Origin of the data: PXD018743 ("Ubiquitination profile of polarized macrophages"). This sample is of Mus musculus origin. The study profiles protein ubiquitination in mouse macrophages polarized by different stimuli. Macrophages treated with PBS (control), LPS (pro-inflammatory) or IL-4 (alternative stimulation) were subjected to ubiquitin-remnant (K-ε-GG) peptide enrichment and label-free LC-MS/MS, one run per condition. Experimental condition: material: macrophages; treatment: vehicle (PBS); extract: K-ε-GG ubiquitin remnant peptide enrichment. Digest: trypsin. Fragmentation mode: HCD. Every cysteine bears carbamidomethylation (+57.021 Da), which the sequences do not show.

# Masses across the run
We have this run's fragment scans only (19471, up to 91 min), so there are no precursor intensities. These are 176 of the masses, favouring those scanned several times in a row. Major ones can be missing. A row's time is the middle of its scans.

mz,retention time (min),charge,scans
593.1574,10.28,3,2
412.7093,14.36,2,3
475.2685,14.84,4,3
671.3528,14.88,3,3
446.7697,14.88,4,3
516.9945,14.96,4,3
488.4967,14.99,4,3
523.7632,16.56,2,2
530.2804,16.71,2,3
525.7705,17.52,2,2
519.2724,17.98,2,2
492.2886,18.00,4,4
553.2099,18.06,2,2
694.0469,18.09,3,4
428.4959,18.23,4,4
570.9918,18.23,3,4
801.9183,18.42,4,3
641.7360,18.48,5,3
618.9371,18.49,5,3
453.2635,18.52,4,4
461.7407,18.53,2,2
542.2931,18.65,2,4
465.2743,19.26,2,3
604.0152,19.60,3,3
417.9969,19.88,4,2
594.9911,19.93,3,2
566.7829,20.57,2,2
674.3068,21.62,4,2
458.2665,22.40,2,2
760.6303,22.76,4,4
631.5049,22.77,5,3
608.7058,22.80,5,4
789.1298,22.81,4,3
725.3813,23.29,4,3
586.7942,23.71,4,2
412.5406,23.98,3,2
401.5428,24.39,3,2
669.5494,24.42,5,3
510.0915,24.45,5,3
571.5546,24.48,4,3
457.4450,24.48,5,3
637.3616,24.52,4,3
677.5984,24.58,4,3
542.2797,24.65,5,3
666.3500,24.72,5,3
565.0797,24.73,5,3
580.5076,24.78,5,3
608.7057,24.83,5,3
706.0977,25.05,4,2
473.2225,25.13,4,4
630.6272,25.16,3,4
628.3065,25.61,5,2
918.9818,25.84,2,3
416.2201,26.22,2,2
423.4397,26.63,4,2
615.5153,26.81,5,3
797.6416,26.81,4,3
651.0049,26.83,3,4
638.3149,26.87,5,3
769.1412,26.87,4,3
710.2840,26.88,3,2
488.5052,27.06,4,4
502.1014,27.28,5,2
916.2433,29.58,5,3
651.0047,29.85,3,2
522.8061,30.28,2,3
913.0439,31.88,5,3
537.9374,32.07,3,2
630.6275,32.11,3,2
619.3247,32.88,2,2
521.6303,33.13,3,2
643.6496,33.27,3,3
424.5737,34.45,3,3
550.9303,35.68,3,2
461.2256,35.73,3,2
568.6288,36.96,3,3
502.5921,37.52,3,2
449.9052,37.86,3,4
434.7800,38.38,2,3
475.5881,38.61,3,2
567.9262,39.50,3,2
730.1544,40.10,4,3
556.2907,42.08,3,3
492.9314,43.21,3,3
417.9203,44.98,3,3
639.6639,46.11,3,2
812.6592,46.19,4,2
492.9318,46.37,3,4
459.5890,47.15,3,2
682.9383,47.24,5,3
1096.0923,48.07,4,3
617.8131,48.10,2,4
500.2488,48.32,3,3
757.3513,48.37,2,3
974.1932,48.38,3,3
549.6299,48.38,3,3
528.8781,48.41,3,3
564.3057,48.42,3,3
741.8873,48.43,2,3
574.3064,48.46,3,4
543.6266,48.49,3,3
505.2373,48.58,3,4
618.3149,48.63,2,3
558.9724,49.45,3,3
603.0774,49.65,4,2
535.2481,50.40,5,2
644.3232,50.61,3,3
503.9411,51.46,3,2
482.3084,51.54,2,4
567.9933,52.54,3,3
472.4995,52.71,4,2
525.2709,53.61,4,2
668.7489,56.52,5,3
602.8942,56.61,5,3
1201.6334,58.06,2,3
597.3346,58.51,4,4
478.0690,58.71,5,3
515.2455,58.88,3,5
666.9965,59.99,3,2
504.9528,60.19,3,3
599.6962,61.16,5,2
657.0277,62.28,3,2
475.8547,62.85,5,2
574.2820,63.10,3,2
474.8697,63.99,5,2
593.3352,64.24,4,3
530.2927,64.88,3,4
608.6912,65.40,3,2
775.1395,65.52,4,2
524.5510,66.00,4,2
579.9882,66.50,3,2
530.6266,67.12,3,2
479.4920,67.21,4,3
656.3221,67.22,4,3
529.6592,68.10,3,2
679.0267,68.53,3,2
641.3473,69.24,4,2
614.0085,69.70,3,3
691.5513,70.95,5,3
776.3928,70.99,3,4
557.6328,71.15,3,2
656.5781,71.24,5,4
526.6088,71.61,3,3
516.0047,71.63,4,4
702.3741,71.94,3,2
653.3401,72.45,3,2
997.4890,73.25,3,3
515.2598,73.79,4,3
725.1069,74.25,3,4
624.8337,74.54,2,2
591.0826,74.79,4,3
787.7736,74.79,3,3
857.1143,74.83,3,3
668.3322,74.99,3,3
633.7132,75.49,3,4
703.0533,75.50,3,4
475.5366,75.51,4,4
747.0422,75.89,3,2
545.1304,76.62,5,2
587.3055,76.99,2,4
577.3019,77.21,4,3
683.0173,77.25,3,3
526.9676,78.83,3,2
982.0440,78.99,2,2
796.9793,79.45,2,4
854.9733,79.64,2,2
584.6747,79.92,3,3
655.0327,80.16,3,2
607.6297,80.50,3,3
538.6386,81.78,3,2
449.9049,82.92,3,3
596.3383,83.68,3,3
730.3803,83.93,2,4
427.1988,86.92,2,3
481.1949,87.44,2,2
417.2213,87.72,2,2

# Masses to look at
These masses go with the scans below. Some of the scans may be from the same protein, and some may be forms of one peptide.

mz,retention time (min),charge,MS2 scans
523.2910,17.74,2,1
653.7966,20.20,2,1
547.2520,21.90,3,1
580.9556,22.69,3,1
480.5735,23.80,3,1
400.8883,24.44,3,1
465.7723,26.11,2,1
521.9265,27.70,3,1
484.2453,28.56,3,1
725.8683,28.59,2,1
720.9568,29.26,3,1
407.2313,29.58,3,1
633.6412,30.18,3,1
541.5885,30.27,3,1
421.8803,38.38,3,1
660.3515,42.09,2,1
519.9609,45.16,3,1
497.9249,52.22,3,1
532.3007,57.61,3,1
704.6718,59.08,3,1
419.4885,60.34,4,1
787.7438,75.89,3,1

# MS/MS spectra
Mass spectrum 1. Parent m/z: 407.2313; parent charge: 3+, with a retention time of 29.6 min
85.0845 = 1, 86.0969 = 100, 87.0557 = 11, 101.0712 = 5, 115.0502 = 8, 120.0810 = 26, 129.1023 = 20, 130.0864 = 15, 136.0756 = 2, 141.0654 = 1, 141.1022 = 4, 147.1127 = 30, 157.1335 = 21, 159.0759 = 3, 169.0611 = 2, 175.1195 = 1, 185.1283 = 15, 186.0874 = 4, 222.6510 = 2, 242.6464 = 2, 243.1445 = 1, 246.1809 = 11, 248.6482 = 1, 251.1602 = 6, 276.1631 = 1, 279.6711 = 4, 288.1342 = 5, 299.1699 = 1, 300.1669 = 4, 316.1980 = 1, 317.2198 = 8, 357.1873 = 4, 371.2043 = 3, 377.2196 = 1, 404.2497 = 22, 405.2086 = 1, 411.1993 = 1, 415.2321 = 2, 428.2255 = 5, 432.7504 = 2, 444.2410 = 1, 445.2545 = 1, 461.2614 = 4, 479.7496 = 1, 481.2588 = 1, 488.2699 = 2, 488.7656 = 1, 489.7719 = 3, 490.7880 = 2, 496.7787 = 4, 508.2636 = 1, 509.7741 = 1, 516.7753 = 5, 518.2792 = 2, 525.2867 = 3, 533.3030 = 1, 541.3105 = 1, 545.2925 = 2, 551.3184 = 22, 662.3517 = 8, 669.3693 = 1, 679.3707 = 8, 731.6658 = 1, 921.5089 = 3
Peaks accounted for:
86.0969,immonium L/I
147.1127,y1
120.0810,immonium F
404.2497,y4
551.3184,y5
157.1335,a2
129.1023,y1-H2O
130.0864,y1-NH3
185.1283,b2
87.0557,immonium N
246.1809,y2
317.2198,y3
662.3517,y6-NH3
679.3707,y6
428.2255,internal ANK(gg)
101.0712,immonium Q
186.0874,internal AN
357.1873,internal NK(gg)
461.2614,y7++
159.0759,internal SA
921.5089,y7
371.2043,internal K(gg)Q
518.2792,y8++
545.2925,y9-NH3++
669.3693,b5
276.1631,y5++
509.7741,y8-NH3++
299.1699,b3
541.3105,b4
141.0654,internal SA-H2O
533.3030,y5-H2O
Proposed peptide: IANK(gg)QFSAVK 99%
Protein: Replication protein A 70 kDa DNA-binding subunit (Rpa1, Q8VEE4)

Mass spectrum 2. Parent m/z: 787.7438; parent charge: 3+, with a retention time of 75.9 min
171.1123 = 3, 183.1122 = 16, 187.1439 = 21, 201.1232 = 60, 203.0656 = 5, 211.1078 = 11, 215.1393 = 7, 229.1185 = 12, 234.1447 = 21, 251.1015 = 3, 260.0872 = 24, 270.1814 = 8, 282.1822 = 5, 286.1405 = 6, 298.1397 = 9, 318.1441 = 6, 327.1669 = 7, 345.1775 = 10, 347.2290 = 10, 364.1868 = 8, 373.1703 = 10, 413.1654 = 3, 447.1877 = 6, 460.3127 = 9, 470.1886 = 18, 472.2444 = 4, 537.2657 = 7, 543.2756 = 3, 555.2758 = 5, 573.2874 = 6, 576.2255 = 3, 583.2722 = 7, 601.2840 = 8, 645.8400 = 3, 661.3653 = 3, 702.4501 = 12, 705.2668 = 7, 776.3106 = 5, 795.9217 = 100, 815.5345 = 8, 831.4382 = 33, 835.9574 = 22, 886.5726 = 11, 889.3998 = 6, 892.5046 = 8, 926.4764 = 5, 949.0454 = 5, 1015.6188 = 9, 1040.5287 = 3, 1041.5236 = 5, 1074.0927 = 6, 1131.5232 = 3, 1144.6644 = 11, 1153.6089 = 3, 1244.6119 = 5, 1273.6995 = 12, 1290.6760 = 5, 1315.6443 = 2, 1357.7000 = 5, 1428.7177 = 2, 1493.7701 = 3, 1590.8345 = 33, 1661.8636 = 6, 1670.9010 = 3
Peaks accounted for:
795.9217,y13++
201.1232,a2
1590.8345,y13
831.4382,y14++
260.0872,internal SDG
234.1447,y2
470.1886,b5-H2O
229.1185,b2
702.4501,y5
1273.6995,y10
211.1078,b2-H2O
1144.6644,y9
886.5726,y7
347.2290,y3
373.1703,internal SDGI
298.1397,b3-H2O
1015.6188,y8
460.3127,y4
815.5345,y6
270.1814,internal GIV
601.2840,b6
583.2722,b6-H2O
447.1877,internal PGYE
1661.8636,y14
318.1441,internal PGY
286.1405,internal DGI
573.2874,a6
203.0656,internal SD
576.2255,internal PGYEE
171.1123,internal GI
413.1654,b4-H2O
Proposed peptide: EVSDGIVAPGYEEEALK(gg)ILSK 99%
Protein: Bifunctional purine biosynthesis protein ATIC (Atic, Q9CWJ9)
Another precursor seems to contribute: TLSYLLPAIVHINHQPFLER (3+, m/z 787.78): b2 215.1393, y5 661.3653, y8 1040.5287, y9 1153.6089, y10 1290.6760, y14 1670.9010

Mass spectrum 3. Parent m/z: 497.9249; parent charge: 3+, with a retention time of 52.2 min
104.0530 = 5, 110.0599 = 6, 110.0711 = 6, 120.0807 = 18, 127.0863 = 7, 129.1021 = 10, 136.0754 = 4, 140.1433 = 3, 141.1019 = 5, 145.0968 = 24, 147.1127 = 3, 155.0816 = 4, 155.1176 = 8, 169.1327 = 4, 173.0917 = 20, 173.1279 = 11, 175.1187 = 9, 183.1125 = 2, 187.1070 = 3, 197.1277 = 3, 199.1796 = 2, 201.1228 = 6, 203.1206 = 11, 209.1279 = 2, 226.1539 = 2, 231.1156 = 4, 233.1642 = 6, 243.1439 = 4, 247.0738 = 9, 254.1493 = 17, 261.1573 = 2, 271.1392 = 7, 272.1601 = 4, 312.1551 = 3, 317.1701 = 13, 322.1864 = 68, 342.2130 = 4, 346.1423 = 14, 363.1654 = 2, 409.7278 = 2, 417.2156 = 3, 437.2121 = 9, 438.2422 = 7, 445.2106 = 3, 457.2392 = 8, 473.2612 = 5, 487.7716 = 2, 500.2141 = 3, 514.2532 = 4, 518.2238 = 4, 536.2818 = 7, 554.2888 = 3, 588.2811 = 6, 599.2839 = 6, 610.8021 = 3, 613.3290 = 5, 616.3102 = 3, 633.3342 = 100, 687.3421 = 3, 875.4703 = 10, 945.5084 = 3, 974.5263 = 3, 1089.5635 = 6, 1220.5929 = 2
Peaks accounted for:
633.3342,y5
322.1864,y2
145.0968,a2
173.0917,b2
120.0807,immonium F
254.1493,b3-H2O
346.1423,internal VMD
317.1701,y5++
173.1279,internal TV-CO
203.1206,internal VM-CO
875.4703,y6
437.2121,y3
247.0738,internal MD
175.1187,y1
457.2392,internal DVK(gg)
536.2818,y4
438.2422,y6++
599.2839,b6-H2O
1089.5635,y8
588.2811,internal MDVK(gg)
201.1228,internal TV
104.0530,immonium M
231.1156,internal VM
155.0816,b2-H2O
169.1327,internal PV-CO
518.2238,b5
272.1601,b3
342.2130,internal VK(gg)
312.1551,internal PVD
554.2888,internal DVK(gg)P
616.3102,y5-NH3
974.5263,y7
610.8021,y9++
445.2106,internal VMDV
500.2141,b5-H2O
197.1277,internal PV
487.7716,y7++
1220.5929,y9
183.1125,internal TV-H2O
Proposed peptide: ATVMDVK(gg)PVDFR 99%
Protein: Replication protein A 70 kDa DNA-binding subunit (Rpa1, Q8VEE4)

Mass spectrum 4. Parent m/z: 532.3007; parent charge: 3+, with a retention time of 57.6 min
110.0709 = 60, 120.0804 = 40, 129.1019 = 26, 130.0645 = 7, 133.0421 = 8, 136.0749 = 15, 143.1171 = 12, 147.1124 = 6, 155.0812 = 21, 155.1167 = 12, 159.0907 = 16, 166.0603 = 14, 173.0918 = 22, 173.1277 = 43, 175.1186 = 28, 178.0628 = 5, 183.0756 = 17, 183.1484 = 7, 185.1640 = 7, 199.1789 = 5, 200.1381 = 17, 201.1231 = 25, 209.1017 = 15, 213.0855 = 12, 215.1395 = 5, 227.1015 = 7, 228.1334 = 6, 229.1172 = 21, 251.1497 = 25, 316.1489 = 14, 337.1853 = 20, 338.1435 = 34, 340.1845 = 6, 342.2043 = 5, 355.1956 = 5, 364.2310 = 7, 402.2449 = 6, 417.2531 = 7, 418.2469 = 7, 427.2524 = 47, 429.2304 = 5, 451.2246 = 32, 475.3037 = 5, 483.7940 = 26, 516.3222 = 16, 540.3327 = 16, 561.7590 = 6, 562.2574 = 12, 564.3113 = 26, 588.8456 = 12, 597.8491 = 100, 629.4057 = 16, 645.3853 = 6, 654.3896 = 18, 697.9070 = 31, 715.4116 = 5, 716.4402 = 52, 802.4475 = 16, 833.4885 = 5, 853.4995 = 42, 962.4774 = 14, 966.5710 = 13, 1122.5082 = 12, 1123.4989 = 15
Peaks accounted for:
597.8491,y9++
110.0709,immonium H
716.4402,y5
427.2524,y6++
173.1277,internal SI-CO
853.4995,y6
697.9070,y11++
175.1186,y1
483.7940,y7++
251.1497,internal LH
201.1231,internal SI
173.0918,a2
229.1172,internal ID
654.3896,y10++
183.0756,b2-H2O
629.4057,y4
540.3327,y8++
516.3222,y3
316.1489,internal SID
966.5710,y7
588.8456,y9-H2O++
418.2469,y6-H2O++
417.2531,y2
364.2310,internal ILH
645.3853,y10-H2O++
429.2304,internal SIDI
Proposed peptide: EASIDILHSIVK(gg)R 99%
Protein: 26S proteasome non-ATPase regulatory subunit 11 (Psmd11, Q8BG32)

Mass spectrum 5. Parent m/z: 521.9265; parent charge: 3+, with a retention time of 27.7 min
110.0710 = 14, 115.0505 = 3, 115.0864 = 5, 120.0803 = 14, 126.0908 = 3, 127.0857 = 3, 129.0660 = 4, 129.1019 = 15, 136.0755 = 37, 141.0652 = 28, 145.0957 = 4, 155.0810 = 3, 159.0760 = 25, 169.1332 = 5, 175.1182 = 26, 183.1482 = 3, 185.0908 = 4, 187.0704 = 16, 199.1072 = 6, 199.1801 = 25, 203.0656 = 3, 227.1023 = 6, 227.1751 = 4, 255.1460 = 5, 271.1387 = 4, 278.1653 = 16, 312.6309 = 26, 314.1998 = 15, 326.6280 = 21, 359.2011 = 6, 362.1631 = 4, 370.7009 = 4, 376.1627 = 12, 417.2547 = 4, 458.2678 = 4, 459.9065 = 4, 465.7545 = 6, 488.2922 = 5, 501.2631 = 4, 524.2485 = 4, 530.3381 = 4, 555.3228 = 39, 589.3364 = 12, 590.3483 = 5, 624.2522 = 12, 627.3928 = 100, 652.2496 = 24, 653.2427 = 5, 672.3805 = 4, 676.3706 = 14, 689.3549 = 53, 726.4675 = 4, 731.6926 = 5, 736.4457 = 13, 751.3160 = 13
Peaks accounted for:
627.3928,y4
689.3549,y10++
175.1182,y1
159.0760,a2
652.2496,internal PEQCH
187.0704,b2
314.1998,y4++
110.0710,immonium H
751.3160,internal PEQCHV
726.4675,y5
459.9065,y10+++
417.2547,y2
530.3381,y3
Proposed peptide: ADPEQCHVPLK(gg)R 75%; anything else 25%
Protein: KAT8 regulatory NSL complex subunit 1 (Kansl1, Q80TG1), if the peptide is right

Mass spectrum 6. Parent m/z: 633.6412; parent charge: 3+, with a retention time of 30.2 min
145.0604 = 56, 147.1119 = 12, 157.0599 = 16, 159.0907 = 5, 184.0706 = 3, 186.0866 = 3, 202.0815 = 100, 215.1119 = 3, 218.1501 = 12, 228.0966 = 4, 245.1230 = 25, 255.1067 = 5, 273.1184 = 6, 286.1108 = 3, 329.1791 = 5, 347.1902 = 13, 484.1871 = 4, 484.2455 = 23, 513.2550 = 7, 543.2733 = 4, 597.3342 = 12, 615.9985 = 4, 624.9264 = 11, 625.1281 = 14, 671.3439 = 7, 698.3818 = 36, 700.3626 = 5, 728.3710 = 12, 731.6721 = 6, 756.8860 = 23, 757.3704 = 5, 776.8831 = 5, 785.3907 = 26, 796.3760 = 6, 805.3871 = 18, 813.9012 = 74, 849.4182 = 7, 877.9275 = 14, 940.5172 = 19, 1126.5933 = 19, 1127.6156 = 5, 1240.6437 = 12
Peaks accounted for:
202.0815,b3
813.9012,y14++
145.0604,b2
698.3818,y6
785.3907,y13++
245.1230,a4
484.2455,y4
756.8860,y12++
1126.5933,y8
940.5172,y7
805.3871,y14-NH3++
877.9275,y16++
347.1902,y3
597.3342,y5
1240.6437,y9
147.1119,y1
728.3710,y11++
218.1501,y2
849.4182,y15++
671.3439,y10++
273.1184,b4
329.1791,y3-H2O
776.8831,y13-NH3++
255.1067,b4-H2O
159.0907,immonium W
186.0866,internal GGA
184.0706,b3-H2O
Proposed peptide: SGGAGGGNTNWK(gg)TLHEAK 99%
Protein: Replication protein A 70 kDa DNA-binding subunit (Rpa1, Q8VEE4)

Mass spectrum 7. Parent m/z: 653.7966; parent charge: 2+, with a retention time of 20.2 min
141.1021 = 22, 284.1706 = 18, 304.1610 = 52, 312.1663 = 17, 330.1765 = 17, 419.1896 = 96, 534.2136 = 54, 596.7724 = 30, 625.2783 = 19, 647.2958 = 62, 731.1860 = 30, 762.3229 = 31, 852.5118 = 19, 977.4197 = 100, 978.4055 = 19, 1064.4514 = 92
Peaks accounted for:
977.4197,y8
419.1896,y3
1064.4514,y9
647.2958,y5
534.2136,y4
304.1610,y2
762.3229,y6
330.1765,b2
312.1663,b2-H2O
Proposed peptide: K(gg)STNDIDDRE 99%
Protein: Chemokine-like factor (Cklf, Q9DAS1)

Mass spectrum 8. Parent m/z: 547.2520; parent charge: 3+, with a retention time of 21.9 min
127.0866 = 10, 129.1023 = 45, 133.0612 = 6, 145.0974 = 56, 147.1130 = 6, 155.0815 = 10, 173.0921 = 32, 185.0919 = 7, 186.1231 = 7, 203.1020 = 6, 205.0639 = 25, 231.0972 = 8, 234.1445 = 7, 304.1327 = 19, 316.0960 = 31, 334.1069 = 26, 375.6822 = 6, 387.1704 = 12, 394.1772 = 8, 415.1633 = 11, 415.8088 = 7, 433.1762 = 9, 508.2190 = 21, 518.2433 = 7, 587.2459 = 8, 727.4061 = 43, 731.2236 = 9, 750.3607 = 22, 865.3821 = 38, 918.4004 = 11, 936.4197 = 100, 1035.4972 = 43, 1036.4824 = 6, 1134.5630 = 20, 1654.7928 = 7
Peaks accounted for:
936.4197,y7
145.0974,a2
129.1023,y1-H2O
1035.4972,y8
865.3821,y6
173.0921,b2
316.0960,internal EGM(ox)-H2O
334.1069,internal EGM(ox)
205.0639,internal GM(ox)
750.3607,y5
508.2190,y4
1134.5630,y9
304.1327,internal GM(ox)V
918.4004,y7-H2O
155.0815,b2-H2O
433.1762,internal EGM(ox)V
587.2459,b6-H2O
394.1772,y3
231.0972,internal TE
234.1445,y2
518.2433,y8++
375.6822,y5++
147.1130,y1
203.1020,internal TE-CO
Proposed peptide: ATEGM(ox)VVADK(gg)NCSK 99%
Protein: Proteasome subunit beta type-7 (Psmb7, P70195)

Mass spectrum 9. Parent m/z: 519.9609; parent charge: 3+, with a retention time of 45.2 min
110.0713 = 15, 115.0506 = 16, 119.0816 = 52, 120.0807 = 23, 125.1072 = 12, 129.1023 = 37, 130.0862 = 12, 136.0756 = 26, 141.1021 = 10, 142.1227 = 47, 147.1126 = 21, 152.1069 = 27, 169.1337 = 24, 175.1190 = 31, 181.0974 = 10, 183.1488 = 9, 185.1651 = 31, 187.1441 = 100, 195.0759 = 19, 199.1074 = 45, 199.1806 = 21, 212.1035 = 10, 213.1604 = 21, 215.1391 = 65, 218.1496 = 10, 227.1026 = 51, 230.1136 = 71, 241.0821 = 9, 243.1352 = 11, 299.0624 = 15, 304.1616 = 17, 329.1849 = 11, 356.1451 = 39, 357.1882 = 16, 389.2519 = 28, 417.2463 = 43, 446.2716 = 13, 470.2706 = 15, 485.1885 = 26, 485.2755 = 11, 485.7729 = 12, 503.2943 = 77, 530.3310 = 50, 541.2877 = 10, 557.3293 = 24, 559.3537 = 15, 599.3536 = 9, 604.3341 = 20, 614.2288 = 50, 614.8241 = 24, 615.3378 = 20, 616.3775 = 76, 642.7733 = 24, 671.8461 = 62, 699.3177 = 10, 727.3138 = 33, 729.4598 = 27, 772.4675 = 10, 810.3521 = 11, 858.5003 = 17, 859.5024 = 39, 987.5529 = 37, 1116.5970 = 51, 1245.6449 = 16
Peaks accounted for:
230.1136,b2
1116.5970,y8
530.3310,y4
417.2463,y3
859.5024,y6
987.5529,y7
175.1190,y1
615.3378,y9++
304.1616,y2
485.7729,y7-NH3++
485.2755,y7-H2O++
329.1849,b3
772.4675,y5
212.1035,b2-H2O
Proposed peptide: TQVLEQSK(gg)LLER 90%
Protein: CWF19-like protein 2 (Cwf19l2, Q8BG79)

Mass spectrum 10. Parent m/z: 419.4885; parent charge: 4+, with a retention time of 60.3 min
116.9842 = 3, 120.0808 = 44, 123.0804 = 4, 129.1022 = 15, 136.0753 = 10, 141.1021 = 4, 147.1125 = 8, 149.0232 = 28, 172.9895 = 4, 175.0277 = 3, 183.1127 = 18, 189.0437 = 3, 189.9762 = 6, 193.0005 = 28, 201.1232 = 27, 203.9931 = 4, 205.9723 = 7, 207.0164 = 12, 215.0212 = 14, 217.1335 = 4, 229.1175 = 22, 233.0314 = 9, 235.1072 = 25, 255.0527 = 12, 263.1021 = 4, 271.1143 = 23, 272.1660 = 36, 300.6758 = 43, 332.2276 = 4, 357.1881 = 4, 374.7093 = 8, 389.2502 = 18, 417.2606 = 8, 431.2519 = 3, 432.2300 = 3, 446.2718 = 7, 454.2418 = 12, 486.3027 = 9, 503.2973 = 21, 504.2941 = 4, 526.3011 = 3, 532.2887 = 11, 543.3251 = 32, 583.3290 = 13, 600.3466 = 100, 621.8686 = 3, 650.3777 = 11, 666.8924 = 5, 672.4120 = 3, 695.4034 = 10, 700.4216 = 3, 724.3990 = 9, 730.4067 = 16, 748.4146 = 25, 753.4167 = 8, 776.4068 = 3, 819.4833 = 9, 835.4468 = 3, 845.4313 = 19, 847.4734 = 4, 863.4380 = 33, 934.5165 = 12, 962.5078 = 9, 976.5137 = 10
Peaks accounted for:
600.3466,y4
120.0808,immonium F
300.6758,y4++
201.1232,a2
229.1175,b2
503.2973,y3
389.2502,y2
129.1022,y1-H2O
454.2418,internal PNK(gg)
650.3777,y10++
532.2887,internal DFLR
976.5137,b8
417.2606,internal FLR
147.1125,y1
Proposed peptide: LDFLRPFSVPNK(gg)K 98%
Protein: Proteasome subunit beta type-7 (Psmb7, P70195)

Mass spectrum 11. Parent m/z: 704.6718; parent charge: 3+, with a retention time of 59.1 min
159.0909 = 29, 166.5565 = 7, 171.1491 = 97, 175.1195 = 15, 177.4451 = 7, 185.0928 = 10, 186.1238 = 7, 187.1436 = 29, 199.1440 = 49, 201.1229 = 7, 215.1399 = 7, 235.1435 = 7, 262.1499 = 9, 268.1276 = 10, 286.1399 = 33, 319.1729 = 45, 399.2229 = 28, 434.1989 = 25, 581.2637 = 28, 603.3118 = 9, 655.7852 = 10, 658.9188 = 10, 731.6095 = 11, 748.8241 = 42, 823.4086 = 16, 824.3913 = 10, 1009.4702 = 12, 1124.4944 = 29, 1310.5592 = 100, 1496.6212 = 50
Peaks accounted for:
1310.5592,y11
171.1491,a2
1496.6212,y12
199.1440,b2
319.1729,y3
748.8241,y12++
187.1436,internal TL-CO
1124.4944,y9
159.0909,immonium W
581.2637,y5
434.1989,y4
823.4086,y6
175.1195,y1
1009.4702,y8
655.7852,y11++
262.1499,y2
201.1229,internal VT
215.1399,internal TL
Proposed peptide: VVTTTLWGEDADK(gg)FDGSR via the M+1 peak 99%
Protein: Replication protein A 70 kDa DNA-binding subunit (Rpa1, Q8VEE4)

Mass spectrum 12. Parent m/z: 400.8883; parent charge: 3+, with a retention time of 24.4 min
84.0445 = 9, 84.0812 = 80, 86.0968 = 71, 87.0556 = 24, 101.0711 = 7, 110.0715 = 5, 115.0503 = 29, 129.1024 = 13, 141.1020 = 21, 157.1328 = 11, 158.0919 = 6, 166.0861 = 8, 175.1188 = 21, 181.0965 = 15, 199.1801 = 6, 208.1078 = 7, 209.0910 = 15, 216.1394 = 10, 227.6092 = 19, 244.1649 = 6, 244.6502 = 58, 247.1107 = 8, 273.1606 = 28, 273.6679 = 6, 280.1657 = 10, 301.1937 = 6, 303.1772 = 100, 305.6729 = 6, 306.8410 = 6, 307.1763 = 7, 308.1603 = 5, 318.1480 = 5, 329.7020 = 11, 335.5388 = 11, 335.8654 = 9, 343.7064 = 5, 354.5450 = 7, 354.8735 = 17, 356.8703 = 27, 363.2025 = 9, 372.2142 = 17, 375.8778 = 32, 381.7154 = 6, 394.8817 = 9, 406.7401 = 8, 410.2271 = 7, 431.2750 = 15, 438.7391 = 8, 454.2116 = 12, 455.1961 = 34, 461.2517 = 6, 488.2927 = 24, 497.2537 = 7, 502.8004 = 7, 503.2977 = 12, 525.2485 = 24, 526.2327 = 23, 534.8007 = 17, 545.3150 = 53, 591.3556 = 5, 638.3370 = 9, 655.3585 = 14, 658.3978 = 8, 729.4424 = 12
Peaks accounted for:
303.1772,y3
86.0968,immonium L/I
545.3150,y4
455.1961,b4-NH3
273.1606,y4++
525.2485,b5-H2O
526.2327,b5-NH3
175.1188,y1
209.0910,b2-NH3
729.4424,y6
454.2116,b4-H2O
329.7020,y5++
638.3370,b6-H2O
394.8817,precursor-H2O+++
84.0445,immonium Q-NH3
438.7391,y7++
406.7401,y7-CH4SO++
658.3978,y5
247.1107,internal VM(ox)
307.1763,b3-H2O
101.0711,a1
208.1078,b2-H2O
158.0919,y1-NH3
308.1603,b3-NH3
318.1480,internal VM(ox)A
Proposed peptide: QPVM(ox)AIK(gg)GAR 99%
Protein: Replication protein A 70 kDa DNA-binding subunit (Rpa1, Q8VEE4)

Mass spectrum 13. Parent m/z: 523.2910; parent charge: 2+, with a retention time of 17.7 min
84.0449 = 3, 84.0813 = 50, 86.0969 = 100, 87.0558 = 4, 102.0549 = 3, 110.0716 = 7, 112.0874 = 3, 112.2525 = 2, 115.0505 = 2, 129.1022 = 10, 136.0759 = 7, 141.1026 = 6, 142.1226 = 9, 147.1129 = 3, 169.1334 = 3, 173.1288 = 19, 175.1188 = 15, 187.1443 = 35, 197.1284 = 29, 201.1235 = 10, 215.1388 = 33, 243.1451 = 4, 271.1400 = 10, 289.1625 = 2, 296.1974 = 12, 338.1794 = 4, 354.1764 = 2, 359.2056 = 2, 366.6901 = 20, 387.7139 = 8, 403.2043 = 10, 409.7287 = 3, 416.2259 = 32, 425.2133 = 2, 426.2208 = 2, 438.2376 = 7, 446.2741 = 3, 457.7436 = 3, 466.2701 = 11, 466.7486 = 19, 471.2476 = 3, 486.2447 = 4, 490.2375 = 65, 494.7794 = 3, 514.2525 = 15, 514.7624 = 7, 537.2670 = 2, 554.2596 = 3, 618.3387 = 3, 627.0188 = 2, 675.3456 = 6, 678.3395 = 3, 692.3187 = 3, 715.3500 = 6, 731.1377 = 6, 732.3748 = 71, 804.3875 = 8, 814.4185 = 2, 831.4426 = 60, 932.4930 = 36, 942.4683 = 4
Peaks accounted for:
86.0969,immonium L/I
732.3748,y5
490.2375,y4
831.4426,y6
932.4930,y7
187.1443,a2
215.1388,b2
416.2259,y6++
197.1284,b2-H2O
366.6901,y5++
466.7486,y7++
173.1288,internal TV-CO
175.1188,y1
296.1974,b3-H2O
403.2043,y3
201.1235,internal TV
715.3500,y5-NH3
87.0558,immonium N
112.0874,immonium R-NH3
457.7436,y7-H2O++
814.4185,y6-NH3
289.1625,y2
Proposed peptide: ITVK(gg)SNNR 99%
Protein: Replication protein A 70 kDa DNA-binding subunit (Rpa1, Q8VEE4)

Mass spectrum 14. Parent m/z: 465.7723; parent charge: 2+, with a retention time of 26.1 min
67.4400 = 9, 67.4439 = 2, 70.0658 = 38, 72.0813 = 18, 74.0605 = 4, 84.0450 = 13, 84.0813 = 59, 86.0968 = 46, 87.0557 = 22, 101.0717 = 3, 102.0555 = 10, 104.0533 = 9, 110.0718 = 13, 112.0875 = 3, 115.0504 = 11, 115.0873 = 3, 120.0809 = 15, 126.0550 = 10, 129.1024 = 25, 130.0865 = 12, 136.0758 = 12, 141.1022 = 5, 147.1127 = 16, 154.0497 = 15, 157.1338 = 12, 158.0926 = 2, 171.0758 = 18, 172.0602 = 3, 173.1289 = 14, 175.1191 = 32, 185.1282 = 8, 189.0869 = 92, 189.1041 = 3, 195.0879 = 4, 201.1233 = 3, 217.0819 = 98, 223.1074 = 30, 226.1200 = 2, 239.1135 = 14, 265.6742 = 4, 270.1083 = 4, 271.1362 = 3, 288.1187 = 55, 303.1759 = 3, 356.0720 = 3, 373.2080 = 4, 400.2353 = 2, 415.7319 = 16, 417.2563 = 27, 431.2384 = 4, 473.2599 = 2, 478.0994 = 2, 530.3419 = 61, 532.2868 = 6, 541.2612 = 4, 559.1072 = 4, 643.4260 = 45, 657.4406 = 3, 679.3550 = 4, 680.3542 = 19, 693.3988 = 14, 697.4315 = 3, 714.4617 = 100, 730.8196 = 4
Peaks accounted for:
714.4617,y5
217.0819,b2
189.0869,a2
530.3419,y3
288.1187,b3
86.0968,immonium L/I
643.4260,y4
175.1191,y1
417.2563,y2
84.0450,immonium E-H2O
157.1338,internal AL-CO
102.0555,immonium E
185.1282,internal AL
270.1083,b3-H2O
697.4315,y5-NH3
112.0875,immonium R-NH3
158.0926,y1-NH3
Proposed peptide: SEALLK(gg)R 99%
Protein: Interleukin enhancer-binding factor 2 (Ilf2, Q9CXY6) (or a close relative)

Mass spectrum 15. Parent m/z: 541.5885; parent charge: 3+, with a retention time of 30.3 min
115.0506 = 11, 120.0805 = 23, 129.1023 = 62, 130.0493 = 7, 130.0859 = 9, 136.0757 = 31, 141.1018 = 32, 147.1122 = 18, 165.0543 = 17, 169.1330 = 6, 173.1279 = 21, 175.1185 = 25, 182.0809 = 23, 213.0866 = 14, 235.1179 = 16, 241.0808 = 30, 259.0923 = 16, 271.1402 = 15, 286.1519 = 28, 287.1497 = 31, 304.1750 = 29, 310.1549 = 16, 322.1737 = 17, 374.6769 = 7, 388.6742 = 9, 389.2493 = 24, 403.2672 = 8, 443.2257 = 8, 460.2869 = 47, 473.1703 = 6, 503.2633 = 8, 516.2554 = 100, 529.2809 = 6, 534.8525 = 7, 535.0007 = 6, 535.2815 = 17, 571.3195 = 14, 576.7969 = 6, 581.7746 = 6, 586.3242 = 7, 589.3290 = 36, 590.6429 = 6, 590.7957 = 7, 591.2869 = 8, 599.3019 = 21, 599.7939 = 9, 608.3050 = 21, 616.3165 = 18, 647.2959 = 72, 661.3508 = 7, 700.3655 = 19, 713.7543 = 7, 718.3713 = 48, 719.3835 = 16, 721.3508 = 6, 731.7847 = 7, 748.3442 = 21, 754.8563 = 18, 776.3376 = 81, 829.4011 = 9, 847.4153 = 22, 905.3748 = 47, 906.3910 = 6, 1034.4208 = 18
Peaks accounted for:
516.2554,b4
776.3376,b6
647.2959,b5
129.1023,y1-H2O
718.3713,y5
905.3748,b7
460.2869,y3
589.3290,y4
287.1497,b2-NH3
241.0808,internal EE-H2O
304.1750,b2
389.2493,y2
120.0805,immonium F
847.4153,y6
748.3442,a6
700.3655,y5-H2O
147.1122,y1
1034.4208,b8
259.0923,internal EE
213.0866,internal PD
571.3195,y4-H2O
829.4011,y6-H2O
388.6742,b6++
130.0859,y1-NH3
443.2257,internal EAK(gg)
473.1703,internal PDME
Proposed peptide: FRPDMEEEEAK(gg)K 99%
Protein: Proteasome subunit beta type-7 (Psmb7, P70195)

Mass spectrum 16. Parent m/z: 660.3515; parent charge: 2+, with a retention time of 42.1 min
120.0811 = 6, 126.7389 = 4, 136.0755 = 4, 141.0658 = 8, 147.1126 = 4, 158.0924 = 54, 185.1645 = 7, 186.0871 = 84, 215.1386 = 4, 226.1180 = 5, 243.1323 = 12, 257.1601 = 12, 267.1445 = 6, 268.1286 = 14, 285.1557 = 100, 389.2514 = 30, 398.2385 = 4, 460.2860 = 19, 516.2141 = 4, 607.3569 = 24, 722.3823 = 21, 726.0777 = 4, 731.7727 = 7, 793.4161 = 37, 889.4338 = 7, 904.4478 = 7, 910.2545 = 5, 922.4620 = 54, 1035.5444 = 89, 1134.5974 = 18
Peaks accounted for:
285.1557,b3
1035.5444,y8
186.0871,b2
158.0924,a2
922.4620,y7
793.4161,y6
389.2514,y2
607.3569,y4
722.3823,y5
460.2860,y3
268.1286,b3-NH3
257.1601,a3
243.1323,internal LE
904.4478,y7-H2O
267.1445,b3-H2O
120.0811,immonium F
398.2385,b4
215.1386,internal LE-CO
147.1126,y1
Proposed peptide: NAVLEADFAK(gg)K 90%; NAVLEADFAKK(gg) 5%
The doubt is over which residue is modified.
Protein: Proteasome subunit beta type-7 (Psmb7, P70195)

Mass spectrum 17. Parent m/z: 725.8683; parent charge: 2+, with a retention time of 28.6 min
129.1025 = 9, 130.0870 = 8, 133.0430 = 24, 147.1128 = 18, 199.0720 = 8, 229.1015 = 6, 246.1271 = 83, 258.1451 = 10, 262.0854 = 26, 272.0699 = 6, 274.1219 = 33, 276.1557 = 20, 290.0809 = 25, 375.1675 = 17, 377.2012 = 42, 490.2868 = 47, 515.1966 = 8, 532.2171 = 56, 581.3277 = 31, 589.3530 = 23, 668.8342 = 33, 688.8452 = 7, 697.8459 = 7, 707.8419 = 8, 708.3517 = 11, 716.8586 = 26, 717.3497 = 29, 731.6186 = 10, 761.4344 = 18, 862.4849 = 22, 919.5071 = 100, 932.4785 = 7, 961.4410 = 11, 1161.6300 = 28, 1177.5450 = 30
Peaks accounted for:
919.5071,y9
532.2171,b3
490.2868,y4
377.2012,y3
581.3277,y10++
717.3497,precursor-NH3++
1161.6300,y10
716.8586,precursor-H2O++
262.0854,a2
290.0809,b2
133.0430,a1
589.3530,y5
862.4849,y8
276.1557,y2
761.4344,y7
147.1128,y1
961.4410,b8
258.1451,y2-H2O
129.1025,y1-H2O
130.0870,y1-NH3
515.1966,b3-NH3
272.0699,b2-H2O
Proposed peptide: CEK(gg)GTTAVLTEK 90%
Protein: Proteasome subunit beta type-7 (Psmb7, P70195)

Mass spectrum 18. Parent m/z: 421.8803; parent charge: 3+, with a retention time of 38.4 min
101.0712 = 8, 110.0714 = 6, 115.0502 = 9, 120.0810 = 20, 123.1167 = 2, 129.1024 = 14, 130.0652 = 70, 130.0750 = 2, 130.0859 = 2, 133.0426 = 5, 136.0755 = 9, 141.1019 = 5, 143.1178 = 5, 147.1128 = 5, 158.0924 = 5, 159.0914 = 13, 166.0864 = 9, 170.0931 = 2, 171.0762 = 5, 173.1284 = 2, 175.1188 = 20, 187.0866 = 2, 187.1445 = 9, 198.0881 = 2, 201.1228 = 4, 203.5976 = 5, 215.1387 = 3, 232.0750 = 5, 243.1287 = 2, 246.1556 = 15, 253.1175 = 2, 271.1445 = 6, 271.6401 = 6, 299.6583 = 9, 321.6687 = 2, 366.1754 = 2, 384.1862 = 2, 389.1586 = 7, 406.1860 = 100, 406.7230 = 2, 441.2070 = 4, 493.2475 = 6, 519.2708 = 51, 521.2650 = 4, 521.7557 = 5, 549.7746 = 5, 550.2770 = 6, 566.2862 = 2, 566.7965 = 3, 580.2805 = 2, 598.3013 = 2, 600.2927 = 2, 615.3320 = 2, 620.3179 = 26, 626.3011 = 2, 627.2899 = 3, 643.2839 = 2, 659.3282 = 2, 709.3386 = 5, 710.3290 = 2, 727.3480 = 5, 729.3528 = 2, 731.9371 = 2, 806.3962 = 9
Peaks accounted for:
406.1860,y3
519.2708,y4
620.3179,y5
175.1188,y1
246.1556,y2
159.0914,immonium W
187.1445,internal TI-CO
806.3962,y6
101.0712,a1
389.1586,y3-NH3
727.3480,b5-H2O
158.0924,y1-NH3
203.5976,y3++
232.0750,internal CA
133.0426,immonium C(cam)
441.2070,b3-NH3
627.2899,b4-NH3
215.1387,internal TI
626.3011,b4-H2O
198.0881,b2-H2O
Proposed peptide: QSK(gg)WTICAR 99%
Protein: Replication protein A 70 kDa DNA-binding subunit (Rpa1, Q8VEE4)

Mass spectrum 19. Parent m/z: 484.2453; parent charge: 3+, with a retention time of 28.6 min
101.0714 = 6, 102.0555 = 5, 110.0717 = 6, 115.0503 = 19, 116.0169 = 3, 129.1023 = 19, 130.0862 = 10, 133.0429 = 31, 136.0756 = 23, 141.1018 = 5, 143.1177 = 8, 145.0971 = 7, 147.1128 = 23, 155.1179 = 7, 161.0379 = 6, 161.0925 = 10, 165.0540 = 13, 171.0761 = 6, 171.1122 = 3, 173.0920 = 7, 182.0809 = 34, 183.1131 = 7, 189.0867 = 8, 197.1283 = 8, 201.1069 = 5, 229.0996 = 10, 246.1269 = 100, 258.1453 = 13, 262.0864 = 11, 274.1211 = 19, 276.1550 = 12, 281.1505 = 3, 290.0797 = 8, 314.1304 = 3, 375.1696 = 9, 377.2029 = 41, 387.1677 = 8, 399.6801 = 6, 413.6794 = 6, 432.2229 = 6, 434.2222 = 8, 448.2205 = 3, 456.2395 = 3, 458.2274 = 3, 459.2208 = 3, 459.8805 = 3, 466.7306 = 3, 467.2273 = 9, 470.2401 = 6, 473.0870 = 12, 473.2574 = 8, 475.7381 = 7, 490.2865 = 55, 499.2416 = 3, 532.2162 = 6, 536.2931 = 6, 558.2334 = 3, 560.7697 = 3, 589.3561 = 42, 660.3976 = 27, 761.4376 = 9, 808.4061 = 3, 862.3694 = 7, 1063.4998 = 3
Same neutral mass as scan 17, at another charge and at about the same time. Shared peaks include that scan's b2, b3, y1, y2, y3, y4, y5 and y7.
Peaks accounted for:
490.2865,y4
589.3561,y5
377.2029,y3
133.0429,a1
660.3976,y6
147.1128,y1
129.1023,y1-H2O
258.1453,y2-H2O
276.1550,y2
262.0864,a2
130.0862,y1-NH3
761.4376,y7
387.1677,b6-H2O++
143.1177,internal AV-CO
473.2574,y4-NH3
290.0797,b2
173.0920,internal TA
862.3694,b7
145.0971,internal TA-CO
532.2162,b3
102.0555,immonium E
171.1122,internal AV
Proposed peptide: CEK(gg)GTTAVLTEK 99%
Protein: Proteasome subunit beta type-7 (Psmb7, P70195)

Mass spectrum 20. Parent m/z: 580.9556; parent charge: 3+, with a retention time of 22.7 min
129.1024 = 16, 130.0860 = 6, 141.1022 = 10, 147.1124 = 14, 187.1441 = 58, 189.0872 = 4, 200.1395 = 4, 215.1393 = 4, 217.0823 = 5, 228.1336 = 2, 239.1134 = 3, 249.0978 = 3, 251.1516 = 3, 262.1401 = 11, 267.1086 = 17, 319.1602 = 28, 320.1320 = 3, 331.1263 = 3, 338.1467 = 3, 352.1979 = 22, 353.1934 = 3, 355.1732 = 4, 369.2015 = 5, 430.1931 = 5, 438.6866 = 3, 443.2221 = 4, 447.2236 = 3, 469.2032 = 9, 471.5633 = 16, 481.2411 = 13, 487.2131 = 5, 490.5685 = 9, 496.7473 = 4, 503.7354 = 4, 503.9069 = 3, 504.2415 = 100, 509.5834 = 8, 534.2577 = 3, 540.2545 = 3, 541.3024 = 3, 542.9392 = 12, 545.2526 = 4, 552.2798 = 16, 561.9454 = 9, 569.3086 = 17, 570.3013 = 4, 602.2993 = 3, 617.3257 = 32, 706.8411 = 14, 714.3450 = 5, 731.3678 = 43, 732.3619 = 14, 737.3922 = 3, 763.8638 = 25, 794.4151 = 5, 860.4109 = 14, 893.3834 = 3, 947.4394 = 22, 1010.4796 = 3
Peaks accounted for:
504.2415,y5
187.1441,a2
731.3678,y7
617.3257,y6
319.1602,y3
763.8638,y13++
352.1979,b3
947.4394,y9
267.1086,internal HE
129.1024,y1-H2O
552.2798,b5
860.4109,y8
147.1124,y1
481.2411,b4
262.1401,y2
130.0860,y1-NH3
714.3450,y7-NH3
487.2131,y5-NH3
430.1931,y4-NH3
217.0823,internal SE
794.4151,b6
189.0872,internal SE-CO
443.2221,internal EAK(gg)
215.1393,b2
200.1395,internal NL-CO
496.7473,b8-H2O++
338.1467,internal HEA
331.1263,internal SEN
447.2236,y4
249.0978,internal HE-H2O
239.1134,internal HE-CO
251.1516,internal LH
228.1336,internal NL
Proposed peptide: TLHEAK(gg)SENLGQGDK 99%
Protein: Replication protein A 70 kDa DNA-binding subunit (Rpa1, Q8VEE4)

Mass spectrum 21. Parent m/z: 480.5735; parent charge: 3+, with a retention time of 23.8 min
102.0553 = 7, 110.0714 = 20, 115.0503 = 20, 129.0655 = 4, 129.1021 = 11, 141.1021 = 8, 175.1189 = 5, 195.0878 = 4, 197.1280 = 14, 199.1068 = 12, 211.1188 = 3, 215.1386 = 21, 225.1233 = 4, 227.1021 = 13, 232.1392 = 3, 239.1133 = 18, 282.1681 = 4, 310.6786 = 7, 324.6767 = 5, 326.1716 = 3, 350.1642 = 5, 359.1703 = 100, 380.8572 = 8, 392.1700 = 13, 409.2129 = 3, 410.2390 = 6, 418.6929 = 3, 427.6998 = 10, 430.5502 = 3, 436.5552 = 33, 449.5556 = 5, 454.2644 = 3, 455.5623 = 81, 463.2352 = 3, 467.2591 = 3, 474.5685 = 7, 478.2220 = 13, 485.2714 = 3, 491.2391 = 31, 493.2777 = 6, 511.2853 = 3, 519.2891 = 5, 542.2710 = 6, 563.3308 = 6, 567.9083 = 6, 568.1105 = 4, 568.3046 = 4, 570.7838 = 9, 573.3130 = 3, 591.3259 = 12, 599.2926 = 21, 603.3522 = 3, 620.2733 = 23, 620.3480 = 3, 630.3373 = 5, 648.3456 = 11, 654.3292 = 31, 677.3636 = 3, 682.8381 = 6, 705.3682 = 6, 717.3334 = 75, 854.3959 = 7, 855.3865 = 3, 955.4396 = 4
Peaks accounted for:
359.1703,y6++
717.3334,y6
491.2391,y4
215.1386,a2
599.2926,y9++
110.0714,immonium H
239.1133,internal TH
478.2220,y8++
392.1700,y3
227.1021,internal PE
199.1068,internal PE-CO
427.6998,y7++
474.5685,precursor-H2O+++
102.0553,a1
854.3959,y7
705.3682,b5-H2O
175.1189,y1
350.1642,y6-H2O++
955.4396,y8
225.1233,b2-H2O
568.3046,b4-H2O
485.2714,b3
211.1188,internal TH-CO
418.6929,y7-H2O++
467.2591,b3-H2O
232.1392,y2
326.1716,internal PEV
Proposed peptide: ELK(gg)THPEVCGR 99%
Protein: TRAF-type zinc finger domain-containing protein 1 (Trafd1, Q3UDK1)

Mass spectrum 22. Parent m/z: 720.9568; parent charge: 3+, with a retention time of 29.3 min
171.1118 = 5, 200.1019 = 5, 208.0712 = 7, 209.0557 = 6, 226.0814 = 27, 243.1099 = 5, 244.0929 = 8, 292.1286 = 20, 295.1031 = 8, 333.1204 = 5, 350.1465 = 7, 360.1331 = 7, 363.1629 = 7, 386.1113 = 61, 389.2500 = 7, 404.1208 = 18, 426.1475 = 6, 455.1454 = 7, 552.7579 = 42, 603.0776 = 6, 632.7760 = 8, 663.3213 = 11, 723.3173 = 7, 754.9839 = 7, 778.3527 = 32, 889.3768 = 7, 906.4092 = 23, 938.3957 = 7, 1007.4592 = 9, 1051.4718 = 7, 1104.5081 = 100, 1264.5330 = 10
Peaks accounted for:
1104.5081,y8
386.1113,b3-H2O
552.7579,y8++
778.3527,y5
226.0814,b2-H2O
906.4092,y6
292.1286,internal YQ
404.1208,b3
663.3213,y4
1264.5330,y9
1007.4592,y7
244.0929,b2
632.7760,y9++
363.1629,internal YQA
723.3173,y11-H2O++
360.1331,internal QAC
389.2500,y2
889.3768,y6-NH3
200.1019,internal QA
Proposed peptide: ENCMYQACPTQDCNK(gg)K 98%
Protein: Replication protein A 70 kDa DNA-binding subunit (Rpa1, Q8VEE4)

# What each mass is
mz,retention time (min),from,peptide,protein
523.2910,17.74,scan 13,ITVK(gg)SNNR,Rpa1
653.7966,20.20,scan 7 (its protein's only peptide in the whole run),K(gg)STNDIDDRE,Cklf (rests on one peptide)
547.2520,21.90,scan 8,ATEGM(ox)VVADK(gg)NCSK,Psmb7
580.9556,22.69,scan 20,TLHEAK(gg)SENLGQGDK,Rpa1
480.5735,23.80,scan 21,ELK(gg)THPEVCGR,Trafd1
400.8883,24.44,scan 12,QPVM(ox)AIK(gg)GAR,Rpa1
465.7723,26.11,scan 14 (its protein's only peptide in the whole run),SEALLK(gg)R,Ilf2 (or a close relative) (rests on one peptide)
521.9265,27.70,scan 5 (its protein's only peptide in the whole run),ADPEQCHVPLK(gg)R (uncertain),"Kansl1, if the peptide is right (rests on one peptide)"
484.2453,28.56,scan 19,CEK(gg)GTTAVLTEK,Psmb7
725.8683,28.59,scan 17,CEK(gg)GTTAVLTEK,Psmb7
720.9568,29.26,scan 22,ENCMYQACPTQDCNK(gg)K,Rpa1
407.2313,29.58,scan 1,IANK(gg)QFSAVK,Rpa1
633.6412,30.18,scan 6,SGGAGGGNTNWK(gg)TLHEAK,Rpa1
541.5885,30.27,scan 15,FRPDMEEEEAK(gg)K,Psmb7
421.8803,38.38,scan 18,QSK(gg)WTICAR,Rpa1
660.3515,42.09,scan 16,NAVLEADFAK(gg)K (site uncertain),Psmb7
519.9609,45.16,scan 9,TQVLEQSK(gg)LLER,Cwf19l2
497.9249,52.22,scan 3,ATVMDVK(gg)PVDFR,Rpa1
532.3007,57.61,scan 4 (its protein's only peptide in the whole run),EASIDILHSIVK(gg)R,Psmd11 (rests on one peptide)
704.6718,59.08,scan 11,VVTTTLWGEDADK(gg)FDGSR via the M+1 peak,Rpa1
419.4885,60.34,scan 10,LDFLRPFSVPNK(gg)K,Psmb7
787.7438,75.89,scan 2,EVSDGIVAPGYEEEALK(gg)ILSK,Atic

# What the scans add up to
- Scans 1, 3, 6, 11, 12, 13, 18, 20 and 22: 9 peptides of Replication protein A 70 kDa DNA-binding subunit (Rpa1, Q8VEE4). These scans cover residues 203-211, 273-282, 341-348, 364-391, 441-467, 483-498 and 598-609 of its 623 residues.
- Scans 8, 10, 15, 16, 17 and 19: 5 peptides of Proteasome subunit beta type-7 (Psmb7, P70195). These scans cover residues 22-32, 63-76, 185-196, 226-238 and 247-258 of its 277 residues.